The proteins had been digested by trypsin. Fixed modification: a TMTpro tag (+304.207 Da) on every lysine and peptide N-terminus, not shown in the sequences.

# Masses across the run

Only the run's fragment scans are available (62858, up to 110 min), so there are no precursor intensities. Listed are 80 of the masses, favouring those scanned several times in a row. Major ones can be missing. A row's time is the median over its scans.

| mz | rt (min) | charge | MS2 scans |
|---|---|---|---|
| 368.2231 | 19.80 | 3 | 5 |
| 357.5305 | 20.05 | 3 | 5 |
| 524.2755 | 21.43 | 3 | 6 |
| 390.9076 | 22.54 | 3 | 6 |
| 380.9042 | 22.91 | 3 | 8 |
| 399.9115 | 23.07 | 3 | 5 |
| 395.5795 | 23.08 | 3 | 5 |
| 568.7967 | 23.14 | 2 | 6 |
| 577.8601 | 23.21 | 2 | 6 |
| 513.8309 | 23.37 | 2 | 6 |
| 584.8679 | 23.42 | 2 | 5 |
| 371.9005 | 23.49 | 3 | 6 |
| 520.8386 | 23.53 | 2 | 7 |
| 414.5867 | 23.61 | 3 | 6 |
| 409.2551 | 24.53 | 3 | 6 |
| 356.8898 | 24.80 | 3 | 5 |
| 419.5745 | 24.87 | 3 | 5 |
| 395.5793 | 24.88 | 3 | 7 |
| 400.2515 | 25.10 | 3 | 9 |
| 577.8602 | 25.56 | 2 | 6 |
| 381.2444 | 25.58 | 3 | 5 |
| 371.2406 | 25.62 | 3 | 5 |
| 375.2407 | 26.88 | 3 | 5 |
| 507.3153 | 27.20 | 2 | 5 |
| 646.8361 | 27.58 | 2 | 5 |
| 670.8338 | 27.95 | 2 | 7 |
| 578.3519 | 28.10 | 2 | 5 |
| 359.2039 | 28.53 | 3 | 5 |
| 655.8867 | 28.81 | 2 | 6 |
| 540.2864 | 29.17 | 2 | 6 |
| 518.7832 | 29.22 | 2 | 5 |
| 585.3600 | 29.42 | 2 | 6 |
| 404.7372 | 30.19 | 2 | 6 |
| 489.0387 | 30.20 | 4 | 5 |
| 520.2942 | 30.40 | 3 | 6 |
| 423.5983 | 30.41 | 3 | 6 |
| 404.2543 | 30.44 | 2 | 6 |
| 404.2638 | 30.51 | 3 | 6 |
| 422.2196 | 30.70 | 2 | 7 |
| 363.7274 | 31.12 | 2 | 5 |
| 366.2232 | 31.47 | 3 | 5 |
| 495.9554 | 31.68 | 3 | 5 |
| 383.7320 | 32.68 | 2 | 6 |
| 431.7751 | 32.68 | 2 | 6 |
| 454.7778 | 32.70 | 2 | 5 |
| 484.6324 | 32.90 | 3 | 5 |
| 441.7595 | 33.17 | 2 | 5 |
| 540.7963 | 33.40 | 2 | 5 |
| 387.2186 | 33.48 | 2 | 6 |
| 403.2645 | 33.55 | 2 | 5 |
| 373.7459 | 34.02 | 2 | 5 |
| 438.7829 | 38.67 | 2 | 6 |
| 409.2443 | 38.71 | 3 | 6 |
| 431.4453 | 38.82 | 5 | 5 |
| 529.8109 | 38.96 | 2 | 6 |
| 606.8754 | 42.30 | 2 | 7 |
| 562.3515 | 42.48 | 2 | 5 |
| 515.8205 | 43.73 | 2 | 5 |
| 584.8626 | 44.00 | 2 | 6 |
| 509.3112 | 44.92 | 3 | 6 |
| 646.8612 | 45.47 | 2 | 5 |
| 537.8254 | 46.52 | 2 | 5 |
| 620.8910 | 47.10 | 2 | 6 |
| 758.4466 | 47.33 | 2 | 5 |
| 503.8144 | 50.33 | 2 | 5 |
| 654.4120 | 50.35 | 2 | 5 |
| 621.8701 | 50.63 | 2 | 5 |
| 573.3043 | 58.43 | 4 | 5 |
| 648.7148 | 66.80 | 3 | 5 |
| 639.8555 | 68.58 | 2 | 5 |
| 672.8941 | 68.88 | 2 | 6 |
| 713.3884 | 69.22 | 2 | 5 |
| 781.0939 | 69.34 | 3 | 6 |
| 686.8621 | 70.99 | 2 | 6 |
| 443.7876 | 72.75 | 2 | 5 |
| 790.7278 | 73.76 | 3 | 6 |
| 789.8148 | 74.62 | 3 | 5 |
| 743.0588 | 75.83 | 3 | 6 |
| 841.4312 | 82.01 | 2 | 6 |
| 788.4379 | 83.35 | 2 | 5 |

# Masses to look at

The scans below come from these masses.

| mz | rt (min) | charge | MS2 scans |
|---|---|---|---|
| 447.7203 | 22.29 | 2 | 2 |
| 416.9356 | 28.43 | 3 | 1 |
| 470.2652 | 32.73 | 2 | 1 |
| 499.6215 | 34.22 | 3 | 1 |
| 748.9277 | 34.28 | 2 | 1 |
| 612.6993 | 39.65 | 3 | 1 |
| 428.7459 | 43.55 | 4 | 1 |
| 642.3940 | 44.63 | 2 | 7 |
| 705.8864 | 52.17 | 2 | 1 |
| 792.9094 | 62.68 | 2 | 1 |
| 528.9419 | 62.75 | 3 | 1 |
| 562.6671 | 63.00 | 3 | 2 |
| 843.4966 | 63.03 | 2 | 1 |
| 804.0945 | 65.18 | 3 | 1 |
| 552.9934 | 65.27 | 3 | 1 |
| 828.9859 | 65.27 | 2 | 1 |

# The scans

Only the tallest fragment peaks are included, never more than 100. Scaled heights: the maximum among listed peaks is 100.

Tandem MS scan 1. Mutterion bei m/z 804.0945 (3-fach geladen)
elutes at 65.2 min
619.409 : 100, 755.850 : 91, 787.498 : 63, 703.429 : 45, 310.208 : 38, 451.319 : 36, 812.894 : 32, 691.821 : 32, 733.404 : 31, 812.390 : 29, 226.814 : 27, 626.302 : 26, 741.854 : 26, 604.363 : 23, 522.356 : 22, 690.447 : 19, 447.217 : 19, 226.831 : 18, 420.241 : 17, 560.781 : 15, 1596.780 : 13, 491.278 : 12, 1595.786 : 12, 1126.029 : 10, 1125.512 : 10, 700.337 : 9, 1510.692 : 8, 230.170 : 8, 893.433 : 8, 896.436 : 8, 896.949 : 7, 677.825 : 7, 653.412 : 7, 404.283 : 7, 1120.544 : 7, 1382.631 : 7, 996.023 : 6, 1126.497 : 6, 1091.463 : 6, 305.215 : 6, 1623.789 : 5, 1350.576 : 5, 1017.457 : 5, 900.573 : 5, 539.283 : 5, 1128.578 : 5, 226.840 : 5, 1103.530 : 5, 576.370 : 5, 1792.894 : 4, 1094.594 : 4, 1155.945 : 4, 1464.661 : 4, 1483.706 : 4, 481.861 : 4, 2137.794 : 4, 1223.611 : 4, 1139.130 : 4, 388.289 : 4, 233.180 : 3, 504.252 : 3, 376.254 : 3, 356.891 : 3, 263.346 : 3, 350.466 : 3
What each peak is: 619.409 is y(3), 755.850 is b(10)++, 787.498 is y(5), 310.208 is y(3)++, 451.319 is y(1), 812.894 is b(11)++ 13C, 691.821 is b(9)++, 812.390 is b(11)++, 626.302 is b(8)++, 522.356 is y(2), 690.447 is y(4), 447.217 is b(5)++, 420.241 is b(1), 560.781 is b(7)++, 1596.780 is a(11) 13C, 1595.786 is a(11), 1510.692 is b(10), 893.433 is b(5), 896.436 is b(13)++, 1120.544 is b(7), 1382.631 is b(9), 996.023 is y(15)++, 305.215 is tag ion, 1623.789 is b(11), 1103.530 is b(7)-NH3
Ranked matches:
  DSRDDVQMMQLPAPAK (secure)

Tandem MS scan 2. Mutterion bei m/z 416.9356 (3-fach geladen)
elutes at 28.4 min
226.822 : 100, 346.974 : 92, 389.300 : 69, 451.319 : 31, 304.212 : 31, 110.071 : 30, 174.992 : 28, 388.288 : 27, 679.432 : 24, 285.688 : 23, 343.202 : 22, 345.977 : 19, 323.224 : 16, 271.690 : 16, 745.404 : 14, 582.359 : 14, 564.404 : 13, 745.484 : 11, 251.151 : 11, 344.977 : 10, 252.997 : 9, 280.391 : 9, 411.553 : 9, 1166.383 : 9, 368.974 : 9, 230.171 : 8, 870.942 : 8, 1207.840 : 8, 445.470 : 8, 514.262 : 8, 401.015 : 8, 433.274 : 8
What each peak is: none made
Ranked matches: none found

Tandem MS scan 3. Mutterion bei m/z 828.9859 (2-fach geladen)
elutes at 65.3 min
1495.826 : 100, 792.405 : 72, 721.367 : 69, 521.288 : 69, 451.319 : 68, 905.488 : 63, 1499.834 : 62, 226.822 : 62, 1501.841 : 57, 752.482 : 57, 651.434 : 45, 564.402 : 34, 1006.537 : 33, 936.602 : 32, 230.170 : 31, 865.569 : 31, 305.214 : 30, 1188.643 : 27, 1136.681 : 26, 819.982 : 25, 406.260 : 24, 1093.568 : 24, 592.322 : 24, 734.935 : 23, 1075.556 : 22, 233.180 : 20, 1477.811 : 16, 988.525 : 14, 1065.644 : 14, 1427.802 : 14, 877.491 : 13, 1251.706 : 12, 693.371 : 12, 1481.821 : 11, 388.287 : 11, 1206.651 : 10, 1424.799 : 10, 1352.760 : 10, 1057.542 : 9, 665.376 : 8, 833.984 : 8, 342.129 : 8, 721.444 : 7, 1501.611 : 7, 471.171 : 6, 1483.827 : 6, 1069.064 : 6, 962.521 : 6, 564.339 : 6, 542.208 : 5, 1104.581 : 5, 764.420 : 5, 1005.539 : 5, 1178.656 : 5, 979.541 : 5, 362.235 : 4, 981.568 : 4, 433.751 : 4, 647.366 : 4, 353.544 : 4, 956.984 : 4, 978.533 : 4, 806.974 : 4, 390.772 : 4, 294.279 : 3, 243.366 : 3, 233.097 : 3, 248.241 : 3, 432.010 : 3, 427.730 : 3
What each peak is: 792.405 is b(5), 721.367 is b(4), 521.288 is b(2), 451.319 is y(1), 905.488 is b(6), 752.482 is y(4), 651.434 is y(3), 564.402 is y(2), 1006.537 is b(7), 936.602 is y(6), 865.569 is y(5), 305.214 is tag ion, 1188.643 is b(9)-H2O, 1136.681 is y(8), 819.982 is parent-H2O++, 406.260 is b(1), 1093.568 is b(8), 592.322 is b(3), 1075.556 is b(8)-H2O, 988.525 is b(7)-H2O, 1065.644 is y(7), 877.491 is a(6), 1251.706 is y(9), 693.371 is a(4), 1206.651 is b(9), 1178.656 is a(9)
Ranked matches:
  TDAEALTSLK (secure)

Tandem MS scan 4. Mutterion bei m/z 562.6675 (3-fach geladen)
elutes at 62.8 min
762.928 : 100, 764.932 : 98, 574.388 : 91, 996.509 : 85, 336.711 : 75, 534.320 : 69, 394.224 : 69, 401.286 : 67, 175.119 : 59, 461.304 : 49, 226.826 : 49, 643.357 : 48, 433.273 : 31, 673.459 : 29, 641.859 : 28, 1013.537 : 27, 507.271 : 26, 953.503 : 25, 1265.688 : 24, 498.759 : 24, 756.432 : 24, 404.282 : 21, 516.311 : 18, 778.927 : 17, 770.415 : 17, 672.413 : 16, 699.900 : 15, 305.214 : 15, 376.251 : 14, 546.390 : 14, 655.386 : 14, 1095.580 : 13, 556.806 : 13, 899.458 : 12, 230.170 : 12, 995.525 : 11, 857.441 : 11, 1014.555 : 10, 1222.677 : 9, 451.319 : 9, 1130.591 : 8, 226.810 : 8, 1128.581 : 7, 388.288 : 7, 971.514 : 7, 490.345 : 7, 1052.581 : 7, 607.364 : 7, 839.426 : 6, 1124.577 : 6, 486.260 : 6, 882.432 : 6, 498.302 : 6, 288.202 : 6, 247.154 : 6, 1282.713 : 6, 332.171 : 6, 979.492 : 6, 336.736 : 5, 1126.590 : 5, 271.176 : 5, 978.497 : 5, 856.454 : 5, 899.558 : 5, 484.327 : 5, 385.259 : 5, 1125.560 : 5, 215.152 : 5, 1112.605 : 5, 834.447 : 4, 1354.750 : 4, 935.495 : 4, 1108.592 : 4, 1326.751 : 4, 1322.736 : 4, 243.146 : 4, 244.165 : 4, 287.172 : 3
What each peak is: 574.388 is b(3), 996.509 is y(8)-NH3, 336.711 is y(5)++, 394.224 is y(6)++, 401.286 is y(3), 175.119 is y(1), 461.304 is b(2), 643.357 is b(9)++, 673.459 is b(4), 641.859 is y(11)++, 1013.537 is y(8), 507.271 is y(8)++, 1265.688 is y(11)-NH3, 498.759 is y(8)-NH3++, 404.282 is b(1), 516.311 is y(4), 770.415 is y(6)-NH3, 672.413 is y(5), 699.900 is b(10)++, 305.214 is tag ion, 546.390 is a(3), 655.386 is y(5)-NH3, 1095.580 is y(9)-NH3, 556.806 is y(9)++, 899.458 is y(7)-NH3, 995.525 is y(8)-H2O, 498.302 is y(4)-H2O, 288.202 is y(2), 1282.713 is y(11), 271.176 is y(2)-NH3, 899.558 is b(6), 1112.605 is y(9)
Ranked matches:
  VGLVPEDRDIIR (secure)

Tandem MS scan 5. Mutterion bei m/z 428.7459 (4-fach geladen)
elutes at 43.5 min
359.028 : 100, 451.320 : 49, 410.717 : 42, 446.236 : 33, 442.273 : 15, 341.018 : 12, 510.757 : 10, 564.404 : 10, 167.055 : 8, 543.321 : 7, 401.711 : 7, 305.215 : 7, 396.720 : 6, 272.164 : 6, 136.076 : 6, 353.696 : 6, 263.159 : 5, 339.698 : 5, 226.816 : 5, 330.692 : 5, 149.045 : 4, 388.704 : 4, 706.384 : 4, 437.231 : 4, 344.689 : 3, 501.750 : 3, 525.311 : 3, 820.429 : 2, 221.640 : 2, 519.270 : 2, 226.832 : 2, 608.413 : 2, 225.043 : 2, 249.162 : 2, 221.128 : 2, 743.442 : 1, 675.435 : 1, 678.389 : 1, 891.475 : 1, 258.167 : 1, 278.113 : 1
What each peak is: 451.320 is y(1), 410.717 is b(4)++, 446.236 is b(5)++, 442.273 is b(1), 510.757 is b(6)++, 564.404 is y(2), 543.321 is b(2), 401.711 is b(4)-H2O++, 305.215 is tag ion, 272.164 is b(2)++, 136.076 is Imm-Y, 353.696 is b(3)++, 263.159 is b(2)-H2O++, 706.384 is b(3), 437.231 is b(5)-H2O++, 344.689 is b(3)-H2O++, 501.750 is b(6)-H2O++, 525.311 is b(2)-H2O, 820.429 is b(4), 221.640 is b(1)++, 675.435 is y(3)-NH3, 678.389 is a(3), 278.113 is int YN
Ranked matches:
  HTYNAEQLK (secure)

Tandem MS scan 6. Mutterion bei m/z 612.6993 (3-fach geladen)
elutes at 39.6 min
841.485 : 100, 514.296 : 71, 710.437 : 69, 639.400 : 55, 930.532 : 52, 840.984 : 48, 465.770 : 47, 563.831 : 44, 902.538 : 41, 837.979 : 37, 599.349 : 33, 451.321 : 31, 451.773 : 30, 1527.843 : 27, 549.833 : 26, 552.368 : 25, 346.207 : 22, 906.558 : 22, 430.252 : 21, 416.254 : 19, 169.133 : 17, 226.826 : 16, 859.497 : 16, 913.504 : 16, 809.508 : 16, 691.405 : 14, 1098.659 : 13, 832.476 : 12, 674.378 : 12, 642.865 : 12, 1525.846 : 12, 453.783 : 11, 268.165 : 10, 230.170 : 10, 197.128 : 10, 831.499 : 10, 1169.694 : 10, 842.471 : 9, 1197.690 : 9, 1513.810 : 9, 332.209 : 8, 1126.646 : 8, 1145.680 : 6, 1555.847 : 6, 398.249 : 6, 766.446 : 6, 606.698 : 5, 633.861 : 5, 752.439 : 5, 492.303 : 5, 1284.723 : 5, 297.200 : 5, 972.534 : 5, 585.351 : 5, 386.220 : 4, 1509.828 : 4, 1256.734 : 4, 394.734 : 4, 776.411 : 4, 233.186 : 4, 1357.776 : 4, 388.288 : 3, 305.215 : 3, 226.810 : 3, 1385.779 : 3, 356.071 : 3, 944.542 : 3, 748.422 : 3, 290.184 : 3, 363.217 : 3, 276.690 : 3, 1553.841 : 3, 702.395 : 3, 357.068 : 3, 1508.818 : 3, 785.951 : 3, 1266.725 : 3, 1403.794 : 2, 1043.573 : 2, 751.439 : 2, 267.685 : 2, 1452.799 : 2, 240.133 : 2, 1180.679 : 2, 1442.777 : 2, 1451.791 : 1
What each peak is: 841.485 is b(5)-H2O, 514.296 is b(7)++, 710.437 is y(4), 639.400 is y(3), 930.532 is b(6), 465.770 is b(6)++, 563.831 is b(8)++, 902.538 is a(6), 599.349 is b(9)++, 451.321 is y(1), 552.368 is y(2), 346.207 is b(3)++, 906.558 is y(6), 430.252 is b(5)++, 169.133 is int PV-CO, 859.497 is b(5), 913.504 is b(6)-NH3, 809.508 is y(5), 691.405 is b(3), 1098.659 is a(8), 674.378 is b(3)-NH3, 642.865 is b(10)++, 453.783 is y(6)++, 268.165 is int APV, 197.128 is int PV, 831.499 is a(5), 1169.694 is a(9), 842.471 is b(5)-NH3, 1197.690 is b(9), 1126.646 is b(8), 1145.680 is y(9), 606.698 is parent-H2O+++, 633.861 is b(10)-H2O++, 1284.723 is b(10), 386.220 is b(4)-NH3++, 1256.734 is a(10), 394.734 is b(4)++, 1357.776 is y(11)-H2O, 305.215 is tag ion, 1385.779 is b(11), 276.690 is y(2)++, 1266.725 is b(10)-H2O, 267.685 is y(2)-H2O++, 240.133 is int PAA
Ranked matches:
  RTEPAAPVASTK (secure)

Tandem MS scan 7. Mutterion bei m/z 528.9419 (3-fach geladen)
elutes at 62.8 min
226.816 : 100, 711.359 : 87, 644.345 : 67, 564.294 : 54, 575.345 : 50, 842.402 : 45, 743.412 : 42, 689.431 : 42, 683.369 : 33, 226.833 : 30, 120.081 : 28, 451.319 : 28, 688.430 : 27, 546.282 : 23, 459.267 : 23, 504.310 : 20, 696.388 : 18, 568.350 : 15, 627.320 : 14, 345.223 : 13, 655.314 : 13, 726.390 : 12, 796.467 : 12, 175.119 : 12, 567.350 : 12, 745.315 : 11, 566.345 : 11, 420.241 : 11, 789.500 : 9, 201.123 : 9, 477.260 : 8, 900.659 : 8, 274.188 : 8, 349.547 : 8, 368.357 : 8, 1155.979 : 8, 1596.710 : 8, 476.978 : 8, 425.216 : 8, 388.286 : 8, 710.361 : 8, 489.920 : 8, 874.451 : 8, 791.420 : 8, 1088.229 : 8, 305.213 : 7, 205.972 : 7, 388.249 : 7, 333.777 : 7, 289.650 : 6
What each peak is: 711.359 is b(4), 644.345 is y(6), 564.294 is b(3), 842.402 is b(5), 743.412 is y(7), 683.369 is a(4), 120.081 is Imm-F, 546.282 is b(3)-H2O, 459.267 is y(4), 627.320 is y(6)-NH3, 345.223 is y(3), 726.390 is y(7)-NH3, 175.119 is y(1), 420.241 is b(1), 477.260 is b(2), 874.451 is y(8), 305.213 is tag ion
Ranked matches:
  DGSFMVNANGLR (secure)

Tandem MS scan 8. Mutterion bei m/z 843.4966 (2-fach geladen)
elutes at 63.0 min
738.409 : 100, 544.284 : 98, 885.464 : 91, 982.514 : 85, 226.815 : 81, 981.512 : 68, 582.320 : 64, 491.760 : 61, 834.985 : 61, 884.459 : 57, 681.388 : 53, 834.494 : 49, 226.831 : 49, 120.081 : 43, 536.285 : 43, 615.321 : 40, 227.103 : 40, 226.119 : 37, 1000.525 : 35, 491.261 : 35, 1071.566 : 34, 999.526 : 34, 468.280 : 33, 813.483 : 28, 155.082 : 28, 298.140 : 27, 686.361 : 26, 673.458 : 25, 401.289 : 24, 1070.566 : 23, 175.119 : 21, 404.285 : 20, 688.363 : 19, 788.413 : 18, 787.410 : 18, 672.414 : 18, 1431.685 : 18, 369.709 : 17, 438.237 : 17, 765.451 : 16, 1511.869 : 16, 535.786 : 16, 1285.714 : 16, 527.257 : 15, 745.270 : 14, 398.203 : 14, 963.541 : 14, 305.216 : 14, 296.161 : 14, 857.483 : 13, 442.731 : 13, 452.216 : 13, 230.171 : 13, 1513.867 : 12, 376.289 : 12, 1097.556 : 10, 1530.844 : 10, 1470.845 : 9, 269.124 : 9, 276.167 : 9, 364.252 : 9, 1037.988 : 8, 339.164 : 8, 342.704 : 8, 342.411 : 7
The same neutral mass as scan 4, in a different charge state and at about the same time. Recurring here: scan 4's b(1), b(4), y(1), y(3) and y(5).
What each peak is: 834.985 is parent-NH3++, 834.494 is parent-H2O++, 673.458 is b(4), 401.289 is y(3), 175.119 is y(1), 404.285 is b(1), 672.414 is y(5), 1511.869 is b(11), 1285.714 is b(9), 305.216 is tag ion, 376.289 is a(1)
Ranked matches:
  VGLVPEDRDIIR (probable)
Looks chimeric with: YNVGFNAPGAPEAGATNGYNNPPTAAPGNTR/4 at m/z 841.91, with 276.167 is y(2), 544.284 is y(5), 582.320 is b(2), 615.321 is y(6), 681.388 is b(3), 686.361 is y(7), 738.409 is b(4), 787.410 is y(8), 884.459 is y(9), 981.512 is y(10), 999.526 is b(6), 1070.566 is b(7)

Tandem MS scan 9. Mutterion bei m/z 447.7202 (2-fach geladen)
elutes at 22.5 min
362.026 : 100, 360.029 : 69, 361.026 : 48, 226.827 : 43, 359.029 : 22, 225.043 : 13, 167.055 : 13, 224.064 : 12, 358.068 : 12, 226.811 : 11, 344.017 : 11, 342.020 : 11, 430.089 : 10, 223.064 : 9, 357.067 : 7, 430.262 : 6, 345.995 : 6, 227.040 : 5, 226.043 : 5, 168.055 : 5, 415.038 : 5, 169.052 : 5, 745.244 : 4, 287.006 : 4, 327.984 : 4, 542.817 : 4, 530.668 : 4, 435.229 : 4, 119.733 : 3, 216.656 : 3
What each peak is: none made
Ranked matches: no reliable match

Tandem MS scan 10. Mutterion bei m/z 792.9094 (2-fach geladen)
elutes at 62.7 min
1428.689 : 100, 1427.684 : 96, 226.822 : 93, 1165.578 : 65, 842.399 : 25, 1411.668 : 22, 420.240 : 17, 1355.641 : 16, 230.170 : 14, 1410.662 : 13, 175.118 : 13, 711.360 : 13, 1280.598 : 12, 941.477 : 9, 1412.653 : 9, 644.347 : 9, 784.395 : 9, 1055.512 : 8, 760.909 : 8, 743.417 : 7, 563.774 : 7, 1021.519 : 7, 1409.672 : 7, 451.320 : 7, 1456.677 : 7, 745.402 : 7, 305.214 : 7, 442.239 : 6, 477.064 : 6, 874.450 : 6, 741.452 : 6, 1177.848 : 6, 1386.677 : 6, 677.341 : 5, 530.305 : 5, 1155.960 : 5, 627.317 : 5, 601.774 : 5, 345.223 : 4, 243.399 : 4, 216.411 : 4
The same neutral mass as scan 7, in a different charge state and at about the same time. Recurring here: that scan's b(1), b(4), b(5), y(1), y(3), y(6), y(7) and y(8).
What each peak is: 1165.578 is y(11), 842.399 is b(5), 420.240 is b(1), 175.118 is y(1), 711.360 is b(4), 1280.598 is b(10)-NH3, 941.477 is b(6), 644.347 is y(6), 784.395 is parent-NH3++, 1055.512 is b(7), 743.417 is y(7), 1021.519 is y(9), 305.214 is tag ion, 442.239 is y(4)-NH3, 874.450 is y(8), 530.305 is y(5), 627.317 is y(6)-NH3, 345.223 is y(3)
Ranked matches:
  DGSFMVNANGLR (secure)

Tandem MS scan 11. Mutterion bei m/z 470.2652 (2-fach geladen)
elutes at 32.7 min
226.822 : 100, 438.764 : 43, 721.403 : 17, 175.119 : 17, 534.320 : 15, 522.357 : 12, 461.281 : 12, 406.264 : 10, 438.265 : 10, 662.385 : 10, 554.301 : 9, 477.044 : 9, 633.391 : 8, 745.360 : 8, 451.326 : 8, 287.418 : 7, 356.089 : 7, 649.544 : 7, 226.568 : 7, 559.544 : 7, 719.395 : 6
What each peak is: none made
Ranked matches: not identified

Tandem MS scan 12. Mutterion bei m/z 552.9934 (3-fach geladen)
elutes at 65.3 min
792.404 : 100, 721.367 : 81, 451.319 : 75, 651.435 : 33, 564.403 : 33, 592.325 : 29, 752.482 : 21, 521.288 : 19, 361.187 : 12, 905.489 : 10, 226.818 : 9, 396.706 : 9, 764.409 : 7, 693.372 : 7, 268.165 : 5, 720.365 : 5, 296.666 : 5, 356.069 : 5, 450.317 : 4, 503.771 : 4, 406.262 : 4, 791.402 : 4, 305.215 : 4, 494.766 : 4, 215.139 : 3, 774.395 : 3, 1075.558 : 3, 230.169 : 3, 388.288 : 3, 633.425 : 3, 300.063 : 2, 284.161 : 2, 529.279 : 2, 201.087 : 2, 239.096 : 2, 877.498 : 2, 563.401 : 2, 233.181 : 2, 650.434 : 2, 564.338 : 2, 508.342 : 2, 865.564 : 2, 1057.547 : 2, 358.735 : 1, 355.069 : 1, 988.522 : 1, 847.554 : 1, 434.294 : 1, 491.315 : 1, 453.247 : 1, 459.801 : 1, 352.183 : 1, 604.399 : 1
The same neutral mass as scan 3, at another charge and at about the same time. Shared peaks include that scan's b(4), b(5), b(6), y(1), y(2), y(3), y(4) and y(5).
What each peak is: 792.404 is b(5), 721.367 is b(4), 451.319 is y(1), 651.435 is y(3), 564.403 is y(2), 592.325 is b(3), 752.482 is y(4), 521.288 is b(2), 905.489 is b(6), 764.409 is a(5), 693.372 is a(4), 406.262 is b(1), 305.215 is tag ion, 215.139 is int LT, 774.395 is b(5)-H2O, 1075.558 is b(8)-H2O, 633.425 is y(3)-H2O, 201.087 is int AE, 877.498 is a(6), 865.564 is y(5), 988.522 is b(7)-H2O, 847.554 is y(5)-H2O, 434.294 is y(1)-NH3, 459.801 is y(6)-H2O++
Ranked matches:
  TDAEALTSLK (secure)

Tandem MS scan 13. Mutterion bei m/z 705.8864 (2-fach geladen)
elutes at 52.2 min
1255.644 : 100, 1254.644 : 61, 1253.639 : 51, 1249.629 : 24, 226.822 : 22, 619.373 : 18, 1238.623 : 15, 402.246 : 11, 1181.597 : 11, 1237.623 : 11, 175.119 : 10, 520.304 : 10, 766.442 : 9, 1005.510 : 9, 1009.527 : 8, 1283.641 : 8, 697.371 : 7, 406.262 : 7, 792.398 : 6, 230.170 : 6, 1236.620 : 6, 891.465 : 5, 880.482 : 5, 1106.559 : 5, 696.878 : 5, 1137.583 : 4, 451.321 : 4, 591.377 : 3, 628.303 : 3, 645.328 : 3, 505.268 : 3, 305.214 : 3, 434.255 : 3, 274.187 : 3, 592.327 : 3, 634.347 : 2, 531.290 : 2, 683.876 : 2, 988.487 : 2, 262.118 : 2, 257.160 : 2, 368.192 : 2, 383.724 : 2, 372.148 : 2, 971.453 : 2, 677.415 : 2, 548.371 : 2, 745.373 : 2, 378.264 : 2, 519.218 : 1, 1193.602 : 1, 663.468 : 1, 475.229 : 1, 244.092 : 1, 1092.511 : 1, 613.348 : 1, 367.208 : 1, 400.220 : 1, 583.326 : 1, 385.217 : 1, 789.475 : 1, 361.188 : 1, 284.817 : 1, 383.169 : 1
What each peak is: 619.373 is b(3), 402.246 is y(3), 175.119 is y(1), 520.304 is b(2), 766.442 is b(4), 1005.510 is y(8), 1009.527 is b(6), 697.371 is parent-NH3++, 406.262 is b(1), 792.398 is y(6), 891.465 is y(7), 880.482 is b(5), 696.878 is parent-H2O++, 1137.583 is b(7), 591.377 is a(3), 628.303 is y(5)-NH3, 645.328 is y(5), 305.214 is tag ion, 274.187 is y(2), 531.290 is y(4), 988.487 is y(8)-NH3, 257.160 is y(2)-NH3, 372.148 is int NEQ, 378.264 is a(1), 519.218 is int FNEQ, 475.229 is int NVFN, 385.217 is y(3)-NH3, 361.188 is int NVF
Ranked matches:
  TNVFNEQVR (secure)

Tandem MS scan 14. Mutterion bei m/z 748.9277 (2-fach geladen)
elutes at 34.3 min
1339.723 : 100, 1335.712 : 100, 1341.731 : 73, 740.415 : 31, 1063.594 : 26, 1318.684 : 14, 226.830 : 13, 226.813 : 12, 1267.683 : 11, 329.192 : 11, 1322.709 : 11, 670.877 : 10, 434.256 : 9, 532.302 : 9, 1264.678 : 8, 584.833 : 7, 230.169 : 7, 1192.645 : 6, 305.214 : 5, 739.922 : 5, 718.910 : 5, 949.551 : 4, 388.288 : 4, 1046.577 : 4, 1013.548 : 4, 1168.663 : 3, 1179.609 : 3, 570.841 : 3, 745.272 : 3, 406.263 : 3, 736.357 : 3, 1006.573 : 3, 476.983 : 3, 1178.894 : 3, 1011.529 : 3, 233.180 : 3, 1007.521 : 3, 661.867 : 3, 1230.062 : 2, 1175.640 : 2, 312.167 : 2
What each peak is: 740.415 is parent-NH3++, 1063.594 is y(8), 329.192 is y(3), 434.256 is b(1), 532.302 is y(8)++, 584.833 is b(6)++, 305.214 is tag ion, 739.922 is parent-H2O++, 949.551 is y(6), 1046.577 is y(8)-NH3, 1168.663 is b(6), 406.263 is a(1), 736.357 is b(5), 1006.573 is y(7), 661.867 is b(8)++, 312.167 is y(3)-NH3
Ranked matches:
  EGGGMKPGR (secure)

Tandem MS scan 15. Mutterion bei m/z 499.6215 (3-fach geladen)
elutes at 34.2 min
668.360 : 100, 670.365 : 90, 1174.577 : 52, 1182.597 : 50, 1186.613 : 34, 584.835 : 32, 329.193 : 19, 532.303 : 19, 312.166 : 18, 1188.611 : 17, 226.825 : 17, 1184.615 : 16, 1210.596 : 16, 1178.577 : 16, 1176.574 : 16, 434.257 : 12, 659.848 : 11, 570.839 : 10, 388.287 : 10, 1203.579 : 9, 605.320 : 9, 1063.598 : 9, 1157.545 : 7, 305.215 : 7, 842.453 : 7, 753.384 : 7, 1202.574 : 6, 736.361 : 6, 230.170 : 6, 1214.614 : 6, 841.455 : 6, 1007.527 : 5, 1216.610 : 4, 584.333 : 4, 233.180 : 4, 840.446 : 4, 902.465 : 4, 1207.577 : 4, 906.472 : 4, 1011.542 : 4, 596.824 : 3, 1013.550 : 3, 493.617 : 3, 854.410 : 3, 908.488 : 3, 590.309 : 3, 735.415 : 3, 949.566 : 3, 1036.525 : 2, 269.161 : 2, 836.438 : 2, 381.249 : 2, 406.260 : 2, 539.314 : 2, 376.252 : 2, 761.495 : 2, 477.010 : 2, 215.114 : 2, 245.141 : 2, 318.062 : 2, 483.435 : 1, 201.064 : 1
The same neutral mass as scan 14, in a different charge state and at about the same time. Recurring here: scan 14's b(1), b(5), b(6)++, y(3), y(8) and y(8)++.
What each peak is: 584.835 is b(6)++, 329.193 is y(3), 532.303 is y(8)++, 312.166 is y(3)-NH3, 434.257 is b(1), 605.320 is b(4), 1063.598 is y(8), 305.215 is tag ion, 736.361 is b(5), 493.617 is parent-H2O+++, 381.249 is y(4)++, 406.260 is a(1), 761.495 is y(4), 215.114 is y(2)-NH3
Ranked matches:
  EGGGMKPGR (secure)

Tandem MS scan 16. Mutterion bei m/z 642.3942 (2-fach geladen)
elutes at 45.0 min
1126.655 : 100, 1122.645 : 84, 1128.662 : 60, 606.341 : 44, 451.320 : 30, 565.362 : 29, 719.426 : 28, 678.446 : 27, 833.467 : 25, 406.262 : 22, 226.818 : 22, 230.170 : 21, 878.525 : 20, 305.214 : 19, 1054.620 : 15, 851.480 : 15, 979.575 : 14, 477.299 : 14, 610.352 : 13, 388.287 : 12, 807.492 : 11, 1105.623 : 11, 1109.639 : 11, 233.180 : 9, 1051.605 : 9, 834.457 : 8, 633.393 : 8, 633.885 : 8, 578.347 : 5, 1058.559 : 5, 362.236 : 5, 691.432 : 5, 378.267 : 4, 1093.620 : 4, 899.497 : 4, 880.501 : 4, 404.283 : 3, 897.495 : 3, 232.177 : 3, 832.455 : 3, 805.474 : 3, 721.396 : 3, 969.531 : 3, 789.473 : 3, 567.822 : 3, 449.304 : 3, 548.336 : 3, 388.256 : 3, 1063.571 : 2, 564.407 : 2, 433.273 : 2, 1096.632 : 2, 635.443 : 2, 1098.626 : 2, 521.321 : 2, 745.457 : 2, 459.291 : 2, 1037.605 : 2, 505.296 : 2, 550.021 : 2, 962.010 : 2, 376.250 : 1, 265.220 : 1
What each peak is: 606.341 is b(3), 451.320 is y(1), 565.362 is y(3), 719.426 is b(4), 678.446 is y(4), 833.467 is b(6), 406.262 is b(1), 878.525 is y(6), 305.214 is tag ion, 477.299 is b(2), 807.492 is y(5), 633.393 is parent-H2O++, 633.885 is parent-NH3++, 578.347 is a(3), 691.432 is a(4), 378.267 is a(1), 805.474 is a(6), 449.304 is a(2), 548.336 is y(3)-NH3, 459.291 is b(2)-H2O
Ranked matches:
  TAQ[Deamidated]LGGK (favoured)

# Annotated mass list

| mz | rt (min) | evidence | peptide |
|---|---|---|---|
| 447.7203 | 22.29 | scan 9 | unknown |
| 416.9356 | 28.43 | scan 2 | unknown |
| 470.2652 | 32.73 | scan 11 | unknown |
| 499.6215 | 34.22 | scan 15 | EGGGMKPGR |
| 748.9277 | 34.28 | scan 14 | EGGGMKPGR |
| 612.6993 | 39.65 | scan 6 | RTEPAAPVASTK |
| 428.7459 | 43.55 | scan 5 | HTYNAEQLK |
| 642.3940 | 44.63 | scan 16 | TAQ[Deamidated]LGGK (uncertain) |
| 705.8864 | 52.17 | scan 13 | TNVFNEQVR |
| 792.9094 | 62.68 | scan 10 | DGSFMVNANGLR |
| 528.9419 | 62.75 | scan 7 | DGSFMVNANGLR |
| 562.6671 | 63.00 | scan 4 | VGLVPEDRDIIR |
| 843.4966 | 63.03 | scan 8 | VGLVPEDRDIIR |
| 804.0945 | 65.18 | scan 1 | DSRDDVQMMQLPAPAK |
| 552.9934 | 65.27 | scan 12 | TDAEALTSLK |
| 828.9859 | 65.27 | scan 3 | TDAEALTSLK |